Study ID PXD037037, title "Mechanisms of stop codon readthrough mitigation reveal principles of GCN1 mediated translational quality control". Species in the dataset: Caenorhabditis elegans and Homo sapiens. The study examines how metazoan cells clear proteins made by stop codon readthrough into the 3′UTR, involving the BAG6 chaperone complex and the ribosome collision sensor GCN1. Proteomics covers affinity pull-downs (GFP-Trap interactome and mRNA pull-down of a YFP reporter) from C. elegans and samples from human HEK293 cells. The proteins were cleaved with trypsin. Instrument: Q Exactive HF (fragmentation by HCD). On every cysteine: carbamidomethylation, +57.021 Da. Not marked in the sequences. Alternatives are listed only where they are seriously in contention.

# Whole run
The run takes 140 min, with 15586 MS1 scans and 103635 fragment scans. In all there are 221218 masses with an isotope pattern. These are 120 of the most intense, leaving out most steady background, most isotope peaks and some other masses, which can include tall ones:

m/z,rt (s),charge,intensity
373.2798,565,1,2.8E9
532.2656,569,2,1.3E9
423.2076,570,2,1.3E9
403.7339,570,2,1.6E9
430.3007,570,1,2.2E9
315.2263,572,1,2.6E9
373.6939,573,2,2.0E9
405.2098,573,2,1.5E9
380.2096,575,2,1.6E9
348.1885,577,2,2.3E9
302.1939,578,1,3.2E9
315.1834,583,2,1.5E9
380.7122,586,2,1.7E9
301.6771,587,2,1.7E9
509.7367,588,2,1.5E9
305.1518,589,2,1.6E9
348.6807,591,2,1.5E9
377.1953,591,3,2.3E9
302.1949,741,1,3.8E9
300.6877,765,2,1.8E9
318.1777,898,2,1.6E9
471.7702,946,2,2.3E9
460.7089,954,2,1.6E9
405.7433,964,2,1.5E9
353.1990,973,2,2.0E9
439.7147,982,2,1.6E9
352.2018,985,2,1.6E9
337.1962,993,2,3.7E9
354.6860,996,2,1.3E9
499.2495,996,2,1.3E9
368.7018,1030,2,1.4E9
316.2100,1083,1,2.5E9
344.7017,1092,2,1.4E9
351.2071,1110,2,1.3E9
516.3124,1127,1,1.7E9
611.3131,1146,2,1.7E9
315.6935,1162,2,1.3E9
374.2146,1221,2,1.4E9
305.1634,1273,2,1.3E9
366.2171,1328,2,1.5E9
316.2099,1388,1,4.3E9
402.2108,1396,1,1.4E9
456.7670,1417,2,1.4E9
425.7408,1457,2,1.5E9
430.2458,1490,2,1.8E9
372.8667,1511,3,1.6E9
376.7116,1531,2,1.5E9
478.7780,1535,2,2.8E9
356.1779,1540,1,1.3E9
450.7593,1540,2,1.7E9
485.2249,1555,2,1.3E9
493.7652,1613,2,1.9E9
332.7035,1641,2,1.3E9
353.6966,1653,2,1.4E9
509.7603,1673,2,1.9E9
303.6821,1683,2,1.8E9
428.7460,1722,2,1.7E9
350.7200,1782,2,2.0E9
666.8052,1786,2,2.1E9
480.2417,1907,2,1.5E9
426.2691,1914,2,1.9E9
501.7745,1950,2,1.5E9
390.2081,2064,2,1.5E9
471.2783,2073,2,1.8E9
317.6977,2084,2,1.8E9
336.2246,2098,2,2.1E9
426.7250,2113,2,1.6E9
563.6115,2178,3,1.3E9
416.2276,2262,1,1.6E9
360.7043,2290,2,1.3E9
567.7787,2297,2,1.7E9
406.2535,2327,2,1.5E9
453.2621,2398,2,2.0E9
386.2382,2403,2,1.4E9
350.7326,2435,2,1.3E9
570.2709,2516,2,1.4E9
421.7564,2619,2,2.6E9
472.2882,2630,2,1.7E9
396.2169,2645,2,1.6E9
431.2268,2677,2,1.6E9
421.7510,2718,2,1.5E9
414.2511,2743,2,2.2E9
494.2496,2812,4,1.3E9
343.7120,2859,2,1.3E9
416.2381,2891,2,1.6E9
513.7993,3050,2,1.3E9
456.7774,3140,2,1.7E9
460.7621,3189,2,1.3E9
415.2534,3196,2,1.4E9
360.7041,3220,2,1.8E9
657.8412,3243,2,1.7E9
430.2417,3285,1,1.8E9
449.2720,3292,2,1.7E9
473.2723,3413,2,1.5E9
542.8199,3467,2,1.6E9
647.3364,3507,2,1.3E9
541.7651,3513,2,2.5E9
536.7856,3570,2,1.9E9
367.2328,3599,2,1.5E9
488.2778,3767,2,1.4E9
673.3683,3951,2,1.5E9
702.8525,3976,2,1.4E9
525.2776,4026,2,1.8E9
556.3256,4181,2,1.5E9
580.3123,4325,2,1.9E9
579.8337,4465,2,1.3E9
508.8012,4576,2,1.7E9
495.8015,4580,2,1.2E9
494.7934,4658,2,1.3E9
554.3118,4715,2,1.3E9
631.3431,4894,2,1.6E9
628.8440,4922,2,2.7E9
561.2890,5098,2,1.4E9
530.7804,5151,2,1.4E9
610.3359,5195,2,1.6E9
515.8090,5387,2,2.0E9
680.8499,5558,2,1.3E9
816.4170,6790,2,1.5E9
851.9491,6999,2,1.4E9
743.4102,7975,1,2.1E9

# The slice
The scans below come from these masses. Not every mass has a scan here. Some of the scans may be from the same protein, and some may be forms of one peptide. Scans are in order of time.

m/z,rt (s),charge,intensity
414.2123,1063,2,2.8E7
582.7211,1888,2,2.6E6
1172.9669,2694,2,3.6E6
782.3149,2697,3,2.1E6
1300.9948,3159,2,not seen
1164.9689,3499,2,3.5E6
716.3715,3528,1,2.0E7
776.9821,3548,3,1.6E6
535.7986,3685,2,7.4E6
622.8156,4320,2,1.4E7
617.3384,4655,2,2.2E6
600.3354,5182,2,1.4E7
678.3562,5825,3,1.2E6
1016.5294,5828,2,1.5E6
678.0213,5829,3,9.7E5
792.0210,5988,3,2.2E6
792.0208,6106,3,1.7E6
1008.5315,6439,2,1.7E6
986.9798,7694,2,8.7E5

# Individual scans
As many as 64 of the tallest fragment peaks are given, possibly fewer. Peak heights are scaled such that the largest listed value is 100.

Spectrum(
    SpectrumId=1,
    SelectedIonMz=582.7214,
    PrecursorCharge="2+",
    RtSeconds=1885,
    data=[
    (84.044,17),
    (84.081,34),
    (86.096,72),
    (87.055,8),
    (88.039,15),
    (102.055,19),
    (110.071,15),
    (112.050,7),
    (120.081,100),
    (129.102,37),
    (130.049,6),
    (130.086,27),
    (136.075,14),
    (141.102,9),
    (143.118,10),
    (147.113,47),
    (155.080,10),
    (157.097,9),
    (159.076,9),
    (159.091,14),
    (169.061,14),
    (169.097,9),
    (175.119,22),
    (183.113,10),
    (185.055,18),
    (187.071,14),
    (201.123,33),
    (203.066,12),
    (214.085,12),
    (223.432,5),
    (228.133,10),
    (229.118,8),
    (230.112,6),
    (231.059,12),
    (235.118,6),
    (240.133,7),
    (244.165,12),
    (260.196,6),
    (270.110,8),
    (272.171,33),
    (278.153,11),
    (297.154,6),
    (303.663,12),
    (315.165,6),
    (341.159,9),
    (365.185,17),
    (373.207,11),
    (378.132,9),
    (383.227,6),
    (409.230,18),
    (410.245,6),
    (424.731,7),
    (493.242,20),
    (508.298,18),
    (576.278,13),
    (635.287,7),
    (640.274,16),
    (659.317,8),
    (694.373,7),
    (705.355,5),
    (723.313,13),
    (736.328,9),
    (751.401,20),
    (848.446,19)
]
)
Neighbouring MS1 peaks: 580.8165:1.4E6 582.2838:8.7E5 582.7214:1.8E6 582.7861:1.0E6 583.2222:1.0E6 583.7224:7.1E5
Peak annotations: y1 +K 147.11; y2 +M 278.15; y3 +S 365.19; y5 +GA 493.24; y6 +M[Oxidation] 640.27; b2 +DD 231.06; b3 +F 378.13; y1-H2O 129.10; y1-NH3 130.09; y6-CH4SO 576.28; y7-CH4SO 723.31; a1 88.04; a2 203.07; imm. K-NH3 84.08; imm. F 120.08
Hits:
  DDFM[Oxidation]M[Oxidation]GASMK | firm
Protein: RRP15-like protein (RRP15, Q9Y3B9, Homo sapiens)
Probably co-isolated: EGEPGWVHPR, 2+, precursor 582.28. Ions: y1 175.12; b2 187.07; y2 272.17; y3 409.23; y4 508.30; y5 694.37; y6 751.40; y7 848.45

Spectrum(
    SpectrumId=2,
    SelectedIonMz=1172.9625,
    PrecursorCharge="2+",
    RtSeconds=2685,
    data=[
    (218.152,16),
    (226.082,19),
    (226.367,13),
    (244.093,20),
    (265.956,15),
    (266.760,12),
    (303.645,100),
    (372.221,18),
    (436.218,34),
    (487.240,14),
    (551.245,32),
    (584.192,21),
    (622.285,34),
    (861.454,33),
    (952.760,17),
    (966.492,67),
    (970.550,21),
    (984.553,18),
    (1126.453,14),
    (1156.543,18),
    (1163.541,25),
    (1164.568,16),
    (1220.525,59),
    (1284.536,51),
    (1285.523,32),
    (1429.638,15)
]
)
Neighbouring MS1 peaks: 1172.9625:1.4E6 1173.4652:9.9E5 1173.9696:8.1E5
Peak annotations: y2 +AK 218.15; y4 +AM[Oxidation] 436.22; y5 +D 551.25; y6 +A 622.29; y10 1126.45; y12 +GT 1284.54; b2 +EN 244.09; y4-CH4SO 372.22; y12-CH4SO 1220.53; b2-H2O 226.08; b5-H2O 584.19
Hits:
  ENENDGESSVGTNM[Oxidation]GWADAM[Oxidation]AK | good
Protein: RRP15-like protein (RRP15, Q9Y3B9, Homo sapiens)

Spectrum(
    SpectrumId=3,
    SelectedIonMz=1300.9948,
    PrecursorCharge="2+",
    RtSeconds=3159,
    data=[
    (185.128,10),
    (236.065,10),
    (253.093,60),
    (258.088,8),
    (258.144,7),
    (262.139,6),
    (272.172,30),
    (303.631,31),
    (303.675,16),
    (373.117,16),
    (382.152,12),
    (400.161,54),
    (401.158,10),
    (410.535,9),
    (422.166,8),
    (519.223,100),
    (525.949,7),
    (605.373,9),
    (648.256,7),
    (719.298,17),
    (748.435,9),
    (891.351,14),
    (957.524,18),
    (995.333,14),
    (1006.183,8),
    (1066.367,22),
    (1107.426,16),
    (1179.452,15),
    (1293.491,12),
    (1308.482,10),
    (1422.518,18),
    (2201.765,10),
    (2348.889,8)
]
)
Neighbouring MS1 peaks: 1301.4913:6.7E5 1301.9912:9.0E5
Peak annotations: y2 +DK 262.14; y3 +C 422.17; y4 +P 519.22; y5 +E 648.26; y6 +A 719.30; y8 +GD 891.35; y10 +SE 1107.43; y12 +AD 1293.49; y13 +E 1422.52; y21 2348.89; b2 +DH 253.09; b3 +F 400.16; b8 995.33; b9 +A 1066.37; b10 +I 1179.45; b11 +E 1308.48; b3-H2O 382.15; int. AI 185.13; int. PC 258.09; int. PCD 373.12
Hits:
  DHFYSDDDAIEADSEGDAEPCDK | firm
Protein: RRP15-like protein (RRP15, Q9Y3B9, Homo sapiens)

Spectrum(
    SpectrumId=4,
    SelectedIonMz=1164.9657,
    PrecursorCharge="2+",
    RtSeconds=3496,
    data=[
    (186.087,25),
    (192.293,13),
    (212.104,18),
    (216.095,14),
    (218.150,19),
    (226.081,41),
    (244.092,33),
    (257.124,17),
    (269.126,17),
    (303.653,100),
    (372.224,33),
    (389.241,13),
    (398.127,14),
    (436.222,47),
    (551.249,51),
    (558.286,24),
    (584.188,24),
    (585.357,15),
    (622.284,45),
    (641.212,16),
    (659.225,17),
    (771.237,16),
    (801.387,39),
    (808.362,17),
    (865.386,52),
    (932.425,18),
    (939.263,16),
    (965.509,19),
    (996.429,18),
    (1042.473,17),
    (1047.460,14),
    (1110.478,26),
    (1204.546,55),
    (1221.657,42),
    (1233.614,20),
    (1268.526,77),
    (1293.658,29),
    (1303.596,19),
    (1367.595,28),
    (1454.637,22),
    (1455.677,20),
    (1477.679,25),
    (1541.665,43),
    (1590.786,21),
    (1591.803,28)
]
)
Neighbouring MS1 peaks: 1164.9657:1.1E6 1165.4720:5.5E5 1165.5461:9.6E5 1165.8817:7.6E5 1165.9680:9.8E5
Against scan 2, this peptide measures about 15.99 Da lighter. Recurring here: scan 2's b2, y2, y4, y5 and y6. Shifted by that mass: scan 2's y10 to 1110.48, y12 to 1268.53.
Peak annotations: y2 +AK 218.15; y4 +AM[Oxidation] 436.22; y5 +D 551.25; y6 +A 622.28; y7 +W 808.36; y8 +G 865.39; y9 +M 996.43; y10 +N 1110.48; y12 +GT 1268.53; y13 +V 1367.60; y14 +S 1454.64; y15 +S 1541.67; b2 +EN 244.09; b6 659.23; y4-CH4SO 372.22; y6-CH4SO 558.29; y8-CH4SO 801.39; y9-CH4SO 932.43; y12-CH4SO 1204.55; y15-CH4SO 1477.68; b2-H2O 226.08; b5-H2O 584.19; b6-H2O 641.21; b7-NH3 771.24; a2 216.10
Hits:
  ENENDGESSVGTNMGWADAM[Oxidation]AK | firm
Protein: RRP15-like protein (RRP15, Q9Y3B9, Homo sapiens)

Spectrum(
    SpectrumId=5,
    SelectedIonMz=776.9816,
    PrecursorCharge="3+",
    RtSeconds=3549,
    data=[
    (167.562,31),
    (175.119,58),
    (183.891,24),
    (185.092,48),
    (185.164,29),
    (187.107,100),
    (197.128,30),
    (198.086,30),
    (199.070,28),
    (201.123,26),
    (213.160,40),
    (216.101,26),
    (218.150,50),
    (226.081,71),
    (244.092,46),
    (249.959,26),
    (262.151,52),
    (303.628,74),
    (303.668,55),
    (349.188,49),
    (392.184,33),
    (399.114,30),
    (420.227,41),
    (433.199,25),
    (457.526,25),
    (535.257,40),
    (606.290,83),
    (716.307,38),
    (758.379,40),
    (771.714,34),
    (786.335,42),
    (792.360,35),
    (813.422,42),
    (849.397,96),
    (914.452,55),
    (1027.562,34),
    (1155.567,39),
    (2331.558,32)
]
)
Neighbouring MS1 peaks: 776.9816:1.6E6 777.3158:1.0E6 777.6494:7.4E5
Against scan 2, the neutral mass is about 15.99 Da lighter. Recurring here: that scan's b2 and y2. Moved by the same mass: scan 2's y4 to 420.23, y5 to 535.26, y6 to 606.29.
Peak annotations: y2 +AK 218.15; y3 +M 349.19; y4 +A 420.23; y5 +D 535.26; y6 +A 606.29; y7 +W 792.36; y8 +G 849.40; b2 +EN 244.09; y2-NH3 201.12; b2-H2O 226.08; a2 216.10
Hits:
  ENENDGESSVGTNM[Oxidation]GWADAMAK | good
Protein: RRP15-like protein (RRP15, Q9Y3B9, Homo sapiens)

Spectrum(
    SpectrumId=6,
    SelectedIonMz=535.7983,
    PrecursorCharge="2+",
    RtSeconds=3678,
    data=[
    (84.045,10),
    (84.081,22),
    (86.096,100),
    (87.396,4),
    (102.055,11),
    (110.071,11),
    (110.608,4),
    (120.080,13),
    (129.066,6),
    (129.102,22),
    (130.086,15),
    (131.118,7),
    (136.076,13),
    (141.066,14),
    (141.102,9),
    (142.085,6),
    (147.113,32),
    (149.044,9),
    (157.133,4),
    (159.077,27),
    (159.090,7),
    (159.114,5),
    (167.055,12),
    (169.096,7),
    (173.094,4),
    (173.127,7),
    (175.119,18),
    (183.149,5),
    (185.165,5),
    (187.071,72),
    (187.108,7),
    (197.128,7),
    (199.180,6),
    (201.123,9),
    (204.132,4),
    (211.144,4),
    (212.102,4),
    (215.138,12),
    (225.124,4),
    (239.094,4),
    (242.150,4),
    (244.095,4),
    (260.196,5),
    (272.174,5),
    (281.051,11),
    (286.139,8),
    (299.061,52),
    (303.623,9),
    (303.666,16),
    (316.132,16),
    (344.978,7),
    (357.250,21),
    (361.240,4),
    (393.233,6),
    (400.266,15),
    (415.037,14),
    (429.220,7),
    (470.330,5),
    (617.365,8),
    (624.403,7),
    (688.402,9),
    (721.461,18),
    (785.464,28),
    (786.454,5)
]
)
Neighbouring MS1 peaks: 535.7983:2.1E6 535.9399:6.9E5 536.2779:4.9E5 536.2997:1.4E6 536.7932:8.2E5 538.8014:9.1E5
Peak annotations: y1 +K 147.11; y2 +L 260.20; y3 +P 357.25; y4 +L 470.33; y5 +M[Oxidation] 617.37; y6 +A 688.40; y7 +P 785.46; y7 2+ 393.23; b2 +GE 187.07; b3 +V 286.14; y1-H2O 129.10; y1-NH3 130.09; y6-CH4SO 624.40; y7-CH4SO 721.46; a2 159.08; int. PA-CO 141.10; int. PA 169.10; int. LP-CO 183.15; int. VP 197.13; int. LP 211.14; int. PAM[Oxidation] 316.13; imm. E-H2O 84.05; imm. K-NH3 84.08; imm. L/I 86.10; imm. E 102.06
Hits:
  GEVPAM[Oxidation]LPLK | firm
Protein: Transmembrane protein 223 (TMEM223, A0PJW6, Homo sapiens)

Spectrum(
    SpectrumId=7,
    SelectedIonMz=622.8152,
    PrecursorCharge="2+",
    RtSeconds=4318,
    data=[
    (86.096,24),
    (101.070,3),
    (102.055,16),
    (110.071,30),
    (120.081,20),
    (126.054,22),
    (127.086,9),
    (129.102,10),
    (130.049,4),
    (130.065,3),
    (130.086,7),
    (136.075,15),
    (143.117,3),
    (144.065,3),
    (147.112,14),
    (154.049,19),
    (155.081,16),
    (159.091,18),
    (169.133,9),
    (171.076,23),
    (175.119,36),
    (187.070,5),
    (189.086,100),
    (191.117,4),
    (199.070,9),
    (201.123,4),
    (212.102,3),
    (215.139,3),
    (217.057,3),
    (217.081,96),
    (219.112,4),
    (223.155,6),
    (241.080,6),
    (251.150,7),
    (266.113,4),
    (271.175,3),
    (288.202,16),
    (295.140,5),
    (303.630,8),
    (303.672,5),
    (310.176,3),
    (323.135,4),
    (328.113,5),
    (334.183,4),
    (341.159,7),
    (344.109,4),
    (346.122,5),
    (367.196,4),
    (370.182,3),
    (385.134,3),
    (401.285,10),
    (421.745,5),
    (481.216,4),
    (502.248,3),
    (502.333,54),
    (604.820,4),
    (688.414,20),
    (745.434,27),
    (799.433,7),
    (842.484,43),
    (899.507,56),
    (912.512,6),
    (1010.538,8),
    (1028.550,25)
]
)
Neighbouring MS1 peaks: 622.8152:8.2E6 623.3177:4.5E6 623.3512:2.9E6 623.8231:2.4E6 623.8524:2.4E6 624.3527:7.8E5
Peak annotations: y1 +R 175.12; y2 +L 288.20; y3 +I 401.29; y4 +T 502.33; y5 +W 688.41; y6 +G 745.43; y7 +P 842.48; y7 2+ 421.75; y8 +G 899.51; y9 +E 1028.55; b2 +SE 217.08; b3 +E 346.12; y2-NH3 271.18; y9-H2O 1010.54; b2-H2O 199.07; b3-H2O 328.11; b4-H2O 385.13; a2 189.09; int. GP-CO 127.09; int. GP 155.08; int. EG 187.07; int. GPG 212.10; int. TI 215.14; int. PGW 341.16; imm. L/I 86.10; imm. E 102.06; imm. W 159.09
Hits:
  SEEGPGWTILR | firm
Protein: RRP15-like protein (RRP15, Q9Y3B9, Homo sapiens)

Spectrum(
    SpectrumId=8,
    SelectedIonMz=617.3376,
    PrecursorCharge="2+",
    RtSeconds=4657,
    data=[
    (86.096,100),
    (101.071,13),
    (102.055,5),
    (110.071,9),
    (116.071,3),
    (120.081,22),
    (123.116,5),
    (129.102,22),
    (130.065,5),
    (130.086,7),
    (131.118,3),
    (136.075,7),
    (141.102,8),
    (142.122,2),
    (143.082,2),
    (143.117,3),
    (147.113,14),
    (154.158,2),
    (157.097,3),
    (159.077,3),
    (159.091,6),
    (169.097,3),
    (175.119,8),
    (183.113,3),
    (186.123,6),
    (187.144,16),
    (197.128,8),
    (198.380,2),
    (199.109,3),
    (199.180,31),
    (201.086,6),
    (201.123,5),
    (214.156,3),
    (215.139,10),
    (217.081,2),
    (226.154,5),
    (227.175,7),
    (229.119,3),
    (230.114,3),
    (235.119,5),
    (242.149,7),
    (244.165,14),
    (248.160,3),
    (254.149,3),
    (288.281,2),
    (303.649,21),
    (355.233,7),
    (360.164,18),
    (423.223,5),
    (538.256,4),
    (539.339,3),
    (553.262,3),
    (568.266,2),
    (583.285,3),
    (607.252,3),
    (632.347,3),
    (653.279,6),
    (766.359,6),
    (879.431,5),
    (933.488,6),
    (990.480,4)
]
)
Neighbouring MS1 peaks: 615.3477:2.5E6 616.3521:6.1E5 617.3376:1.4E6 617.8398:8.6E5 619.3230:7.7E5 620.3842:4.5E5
Peak annotations: none
Hits: no peptide assigned

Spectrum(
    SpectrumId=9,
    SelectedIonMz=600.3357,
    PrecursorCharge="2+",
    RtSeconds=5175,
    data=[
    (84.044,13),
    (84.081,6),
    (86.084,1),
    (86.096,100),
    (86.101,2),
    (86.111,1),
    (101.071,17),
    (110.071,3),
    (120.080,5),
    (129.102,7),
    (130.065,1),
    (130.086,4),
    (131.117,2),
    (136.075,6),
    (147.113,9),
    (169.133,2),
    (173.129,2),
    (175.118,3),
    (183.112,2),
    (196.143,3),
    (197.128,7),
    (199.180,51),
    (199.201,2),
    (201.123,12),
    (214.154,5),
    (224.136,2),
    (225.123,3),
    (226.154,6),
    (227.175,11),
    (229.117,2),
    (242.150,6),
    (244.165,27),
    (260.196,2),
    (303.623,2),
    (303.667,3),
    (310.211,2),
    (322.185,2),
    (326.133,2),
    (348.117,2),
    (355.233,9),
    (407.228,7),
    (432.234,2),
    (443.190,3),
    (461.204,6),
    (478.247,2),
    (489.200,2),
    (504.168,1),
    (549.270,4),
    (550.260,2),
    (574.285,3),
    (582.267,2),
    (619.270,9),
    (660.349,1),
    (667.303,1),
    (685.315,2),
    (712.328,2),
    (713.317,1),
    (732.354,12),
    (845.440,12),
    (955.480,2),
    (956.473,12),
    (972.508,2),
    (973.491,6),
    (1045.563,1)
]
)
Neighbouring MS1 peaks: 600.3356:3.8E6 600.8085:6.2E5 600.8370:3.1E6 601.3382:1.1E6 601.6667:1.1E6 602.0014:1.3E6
Peak annotations: y1 +K 147.11; y2 +P 244.17; y3 +Y 407.23; y5 +D[Dehydrated]D 619.27; y6 +L 732.35; y7 +L 845.44; y8 +Q 973.49; b2 +II 227.18; b3 +Q 355.23; y1-H2O 129.10; y1-NH3 130.09; y2-H2O 226.15; y8-H2O 955.48; y8-NH3 956.47; y8-H2O 2+ 478.25; a2 199.18; int. IQ-CO 214.15; int. IQ 242.15; int. LD[Dehydrated]D 326.13; int. LD[Dehydrated]DY 489.20; imm. Q-NH3 84.04; imm. K-NH3 84.08; imm. L/I 86.10; imm. Q 101.07; imm. Y 136.08
Hits:
  IIQLLD[Dehydrated]DYPK | tentative
  IIQLLDD[Dehydrated]YPK | tentative
The site of the modification is ambiguous.
Protein: Large ribosomal subunit protein uL10 (RPLP0, P05388, Homo sapiens) (or a close relative)

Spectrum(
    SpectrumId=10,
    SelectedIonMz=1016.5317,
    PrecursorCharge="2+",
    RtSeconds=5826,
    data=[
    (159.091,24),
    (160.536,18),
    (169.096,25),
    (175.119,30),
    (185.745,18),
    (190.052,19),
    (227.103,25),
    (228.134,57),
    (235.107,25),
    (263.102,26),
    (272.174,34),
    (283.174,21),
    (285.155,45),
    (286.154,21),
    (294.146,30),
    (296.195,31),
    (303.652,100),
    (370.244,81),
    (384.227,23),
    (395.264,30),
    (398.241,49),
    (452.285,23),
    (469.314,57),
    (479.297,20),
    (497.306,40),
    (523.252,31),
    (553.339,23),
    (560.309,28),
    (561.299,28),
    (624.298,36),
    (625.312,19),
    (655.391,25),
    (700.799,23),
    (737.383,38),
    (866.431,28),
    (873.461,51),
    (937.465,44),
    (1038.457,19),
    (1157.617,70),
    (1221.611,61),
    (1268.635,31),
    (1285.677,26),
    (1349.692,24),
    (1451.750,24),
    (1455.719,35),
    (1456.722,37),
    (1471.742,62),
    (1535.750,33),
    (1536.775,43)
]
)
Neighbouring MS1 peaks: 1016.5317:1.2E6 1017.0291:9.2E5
Peak annotations: y2 +M[Oxidation]K 294.15; y4 +TQ 523.25; y5 +T 624.30; y6 +L 737.38; y7 +E 866.43; y8 +A 937.47; y11 +GQV 1221.61; y12 +Q 1349.69; y13 +W 1535.75; b3 +GLG 228.13; b4 +G 285.16; b5 +L 398.24; b6 +V 497.31; y8-CH4SO 873.46; y11-CH4SO 1157.62; y12-CH4SO 1285.68; y13-CH4SO 1471.74; b6-H2O 479.30; a5 370.24; a6 469.31; imm. W 159.09
Hits:
  GLGGLVWQGQVAELTTQM[Oxidation]K | firm
Protein: Putative ribosome-binding factor A, mitochondrial (RBFA, Q8N0V3, Homo sapiens)

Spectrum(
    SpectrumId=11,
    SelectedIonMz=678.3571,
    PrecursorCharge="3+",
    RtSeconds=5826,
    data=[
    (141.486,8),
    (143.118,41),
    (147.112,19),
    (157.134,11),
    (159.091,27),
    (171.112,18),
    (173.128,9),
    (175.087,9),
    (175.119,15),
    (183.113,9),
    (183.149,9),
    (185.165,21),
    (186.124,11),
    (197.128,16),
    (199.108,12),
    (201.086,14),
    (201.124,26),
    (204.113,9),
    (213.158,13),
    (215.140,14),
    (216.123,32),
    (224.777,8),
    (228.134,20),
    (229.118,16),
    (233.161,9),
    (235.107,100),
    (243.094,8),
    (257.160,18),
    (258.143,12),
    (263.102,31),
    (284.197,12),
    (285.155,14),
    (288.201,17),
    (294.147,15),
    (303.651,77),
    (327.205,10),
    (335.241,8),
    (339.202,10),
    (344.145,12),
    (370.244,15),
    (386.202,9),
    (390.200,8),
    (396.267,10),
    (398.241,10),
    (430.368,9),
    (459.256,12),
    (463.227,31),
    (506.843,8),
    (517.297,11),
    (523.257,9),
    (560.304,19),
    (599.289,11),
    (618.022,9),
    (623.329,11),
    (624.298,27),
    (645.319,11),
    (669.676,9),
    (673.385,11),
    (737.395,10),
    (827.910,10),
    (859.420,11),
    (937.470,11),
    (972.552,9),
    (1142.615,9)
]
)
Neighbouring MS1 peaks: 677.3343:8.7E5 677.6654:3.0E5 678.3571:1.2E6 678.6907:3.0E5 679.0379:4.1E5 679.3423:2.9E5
Peak annotations: y1 +K 147.11; y2 +M[Oxidation] 294.15; y4 +TQ 523.26; y5 +T 624.30; y6 +L 737.40; y8 +AE 937.47; b2 +GL 171.11; b3 +G 228.13; b4 +G 285.16; b5 +L 398.24; y4-CH4SO 459.26; y5-CH4SO 560.30; y5-H2O 2+ 303.65; y6-CH4SO 673.39; a2 143.12; a4 257.16; a5 370.24; int. GGLV 327.21; imm. W 159.09
Hits:
  GLGGLVWQGQVAELTTQM[Oxidation]K isolated at M+1 | firm
Protein: Putative ribosome-binding factor A, mitochondrial (RBFA, Q8N0V3, Homo sapiens)

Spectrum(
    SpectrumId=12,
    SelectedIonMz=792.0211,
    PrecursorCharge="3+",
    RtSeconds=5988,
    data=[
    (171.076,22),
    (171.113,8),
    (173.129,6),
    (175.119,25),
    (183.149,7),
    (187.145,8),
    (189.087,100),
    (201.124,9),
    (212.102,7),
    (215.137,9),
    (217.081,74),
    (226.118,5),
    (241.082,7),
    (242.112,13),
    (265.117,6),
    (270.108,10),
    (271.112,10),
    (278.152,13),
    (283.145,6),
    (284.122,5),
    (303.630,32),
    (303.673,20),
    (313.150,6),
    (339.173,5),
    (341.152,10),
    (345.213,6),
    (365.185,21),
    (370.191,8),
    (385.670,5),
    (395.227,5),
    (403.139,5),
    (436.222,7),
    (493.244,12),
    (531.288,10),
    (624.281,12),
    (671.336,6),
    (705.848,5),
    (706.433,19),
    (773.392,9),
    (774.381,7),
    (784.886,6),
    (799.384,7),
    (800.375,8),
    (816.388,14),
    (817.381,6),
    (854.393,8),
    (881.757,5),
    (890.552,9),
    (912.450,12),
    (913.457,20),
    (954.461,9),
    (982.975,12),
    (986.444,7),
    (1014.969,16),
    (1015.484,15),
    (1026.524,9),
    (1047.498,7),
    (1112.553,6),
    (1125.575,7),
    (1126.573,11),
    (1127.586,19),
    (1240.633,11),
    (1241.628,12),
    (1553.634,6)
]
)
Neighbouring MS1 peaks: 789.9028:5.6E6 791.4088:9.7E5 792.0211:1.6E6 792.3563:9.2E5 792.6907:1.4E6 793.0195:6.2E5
Relative to scan 1, this peptide measures about 1209.61 Da heavier. The peaks in common include that scan's y2, y3 and y5.
Peak annotations: y2 +MK 278.15; y3 +S 365.19; y4 +A 436.22; y5 +G 493.24; y6 +M 624.28; y14 2+ 816.39; y17 2+ +PGW 986.44; y18 2+ +G 1014.97; b2 +SE 217.08; b4 +EG 403.14; b12 2+ 671.34; y8-CH4SO 854.39; y17-CH4SO 2+ 954.46; y18-CH4SO 2+ 982.98; a2 189.09; int. GPG 212.10; int. EGP 284.12
Hits:
  SEEGPGWTILRDDFM[Oxidation]MGASMK | good
Protein: RRP15-like protein (RRP15, Q9Y3B9, Homo sapiens)

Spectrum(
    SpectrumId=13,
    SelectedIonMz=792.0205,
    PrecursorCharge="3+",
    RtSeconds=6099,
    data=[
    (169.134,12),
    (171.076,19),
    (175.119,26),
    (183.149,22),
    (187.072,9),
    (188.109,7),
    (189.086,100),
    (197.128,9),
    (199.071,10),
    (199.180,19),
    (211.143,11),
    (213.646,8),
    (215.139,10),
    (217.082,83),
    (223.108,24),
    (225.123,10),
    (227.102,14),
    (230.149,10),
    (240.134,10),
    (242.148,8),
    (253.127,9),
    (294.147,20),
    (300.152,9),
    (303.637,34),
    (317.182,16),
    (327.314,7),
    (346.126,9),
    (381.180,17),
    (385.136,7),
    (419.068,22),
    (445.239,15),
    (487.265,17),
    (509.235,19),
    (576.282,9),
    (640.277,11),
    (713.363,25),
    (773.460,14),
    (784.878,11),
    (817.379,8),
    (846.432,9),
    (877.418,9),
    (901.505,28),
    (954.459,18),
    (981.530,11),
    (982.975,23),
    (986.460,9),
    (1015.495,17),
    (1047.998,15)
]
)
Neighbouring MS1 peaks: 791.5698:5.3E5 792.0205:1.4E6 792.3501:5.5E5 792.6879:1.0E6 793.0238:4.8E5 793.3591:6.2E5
Relative to scan 7, the neutral mass is about 1129.42 Da heavier. Shared peaks include that scan's b2 and b3. Moved by the same mass, divided by the ion's charge: that scan's y7 2+ to 986.46 (y17 2+ here).
Peak annotations: y2 +M[Oxidation]K 294.15; y3 +S 381.18; y5 +GA 509.24; y6 +M 640.28; y17 2+ 986.46; b2 +SE 217.08; b3 +E 346.13; y2-CH4SO 230.15; y3-CH4SO 317.18; y5-CH4SO 445.24; y6-CH4SO 576.28; y17-CH4SO 2+ 954.46; b2-H2O 199.07; b4-H2O 385.14; a2 189.09
Hits:
  SEEGPGWTILRDDFMMGASM[Oxidation]K | good
Protein: RRP15-like protein (RRP15, Q9Y3B9, Homo sapiens)

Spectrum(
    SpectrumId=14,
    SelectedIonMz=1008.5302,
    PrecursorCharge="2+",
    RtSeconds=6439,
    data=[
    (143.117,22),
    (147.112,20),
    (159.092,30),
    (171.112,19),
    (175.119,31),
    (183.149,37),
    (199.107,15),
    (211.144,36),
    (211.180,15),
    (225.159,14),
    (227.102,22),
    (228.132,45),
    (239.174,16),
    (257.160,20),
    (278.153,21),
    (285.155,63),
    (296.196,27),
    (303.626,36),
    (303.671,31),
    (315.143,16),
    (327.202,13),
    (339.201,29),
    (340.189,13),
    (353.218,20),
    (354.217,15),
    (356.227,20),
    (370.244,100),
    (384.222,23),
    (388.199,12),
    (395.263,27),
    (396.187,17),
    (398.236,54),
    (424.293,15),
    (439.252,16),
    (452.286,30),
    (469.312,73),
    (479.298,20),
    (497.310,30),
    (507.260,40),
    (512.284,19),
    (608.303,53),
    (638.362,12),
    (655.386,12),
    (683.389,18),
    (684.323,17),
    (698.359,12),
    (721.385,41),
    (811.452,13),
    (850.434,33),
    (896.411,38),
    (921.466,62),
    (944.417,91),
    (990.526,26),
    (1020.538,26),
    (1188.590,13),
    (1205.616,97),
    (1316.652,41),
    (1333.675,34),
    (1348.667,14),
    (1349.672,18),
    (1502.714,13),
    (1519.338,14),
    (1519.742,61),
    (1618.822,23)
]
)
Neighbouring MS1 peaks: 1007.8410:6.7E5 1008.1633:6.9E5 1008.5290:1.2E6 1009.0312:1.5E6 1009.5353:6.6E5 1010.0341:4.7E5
Relative to scan 10, this peptide measures about 16.00 Da lighter. The peaks in common include that scan's b3, b4, b5 and b6. Moved by the same mass: that scan's y4 to 507.26, y5 to 608.30, y6 to 721.39, y7 to 850.43, y8 to 921.47.
Peak annotations: y1 +K 147.11; y2 +M 278.15; y4 +TQ 507.26; y5 +T 608.30; y6 +L 721.39; y7 +E 850.43; y8 +A 921.47; y9 +V 1020.54; y11 +GQ 1205.62; y12 +Q 1333.68; y13 +W 1519.74; y14 +V 1618.82; b2 +GL 171.11; b3 +G 228.13; b4 +G 285.16; b5 +L 398.24; b6 +V 497.31; b7 +W 683.39; b8 +Q 811.45; y3-H2O 388.20; y11-NH3 1188.59; y12-NH3 1316.65; y13-NH3 1502.71; b6-H2O 479.30; a2 143.12; a4 257.16; a5 370.24; a6 469.31; a7 655.39; int. WQ 315.14; int. GGLV 327.20; imm. W 159.09
Hits:
  GLGGLVWQGQVAELTTQMK | firm
Protein: Putative ribosome-binding factor A, mitochondrial (RBFA, Q8N0V3, Homo sapiens)

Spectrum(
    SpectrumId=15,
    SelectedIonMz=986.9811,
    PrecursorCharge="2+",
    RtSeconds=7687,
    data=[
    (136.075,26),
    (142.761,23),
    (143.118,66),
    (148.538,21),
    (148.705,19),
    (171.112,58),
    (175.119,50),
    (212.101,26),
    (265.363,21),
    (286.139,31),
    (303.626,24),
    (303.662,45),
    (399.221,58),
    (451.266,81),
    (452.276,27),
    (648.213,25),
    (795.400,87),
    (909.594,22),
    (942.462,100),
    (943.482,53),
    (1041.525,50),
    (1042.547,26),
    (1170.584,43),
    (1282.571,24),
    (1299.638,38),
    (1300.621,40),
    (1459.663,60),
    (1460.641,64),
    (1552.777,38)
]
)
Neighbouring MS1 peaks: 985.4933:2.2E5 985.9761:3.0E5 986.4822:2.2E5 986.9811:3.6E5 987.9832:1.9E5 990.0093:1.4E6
Peak annotations: none
Hits: no confident match

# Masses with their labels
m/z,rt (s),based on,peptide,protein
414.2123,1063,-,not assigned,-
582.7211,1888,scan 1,DDFM[Oxidation]M[Oxidation]GASMK,RRP15
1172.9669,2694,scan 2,ENENDGESSVGTNM[Oxidation]GWADAM[Oxidation]AK,RRP15
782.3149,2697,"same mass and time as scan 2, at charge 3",ENENDGESSVGTNM[Oxidation]GWADAM[Oxidation]AK,RRP15
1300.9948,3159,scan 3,DHFYSDDDAIEADSEGDAEPCDK,RRP15
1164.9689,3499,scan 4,ENENDGESSVGTNMGWADAM[Oxidation]AK,RRP15
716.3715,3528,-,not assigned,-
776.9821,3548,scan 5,ENENDGESSVGTNM[Oxidation]GWADAMAK,RRP15
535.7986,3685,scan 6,GEVPAM[Oxidation]LPLK,TMEM223
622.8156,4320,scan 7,SEEGPGWTILR,RRP15
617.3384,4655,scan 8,not assigned,-
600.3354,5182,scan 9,IIQLLD[Dehydrated]DYPK (site uncertain),RPLP0 (or a close relative)
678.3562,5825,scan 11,GLGGLVWQGQVAELTTQM[Oxidation]K isolated at M+1,RBFA
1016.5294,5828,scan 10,GLGGLVWQGQVAELTTQM[Oxidation]K,RBFA
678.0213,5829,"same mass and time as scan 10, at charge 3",GLGGLVWQGQVAELTTQM[Oxidation]K,RBFA
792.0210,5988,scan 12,SEEGPGWTILRDDFM[Oxidation]MGASMK,RRP15
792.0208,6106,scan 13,SEEGPGWTILRDDFMMGASM[Oxidation]K,RRP15
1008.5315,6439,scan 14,GLGGLVWQGQVAELTTQMK,RBFA
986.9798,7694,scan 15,not assigned,-

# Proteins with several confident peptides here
- Scans 1, 2, 3, 4, 5, 7, 12 and 13: 5 peptides of RRP15-like protein (RRP15, Q9Y3B9, Homo sapiens). These scans cover residues 54-98 and 240-260 of its 282 residues.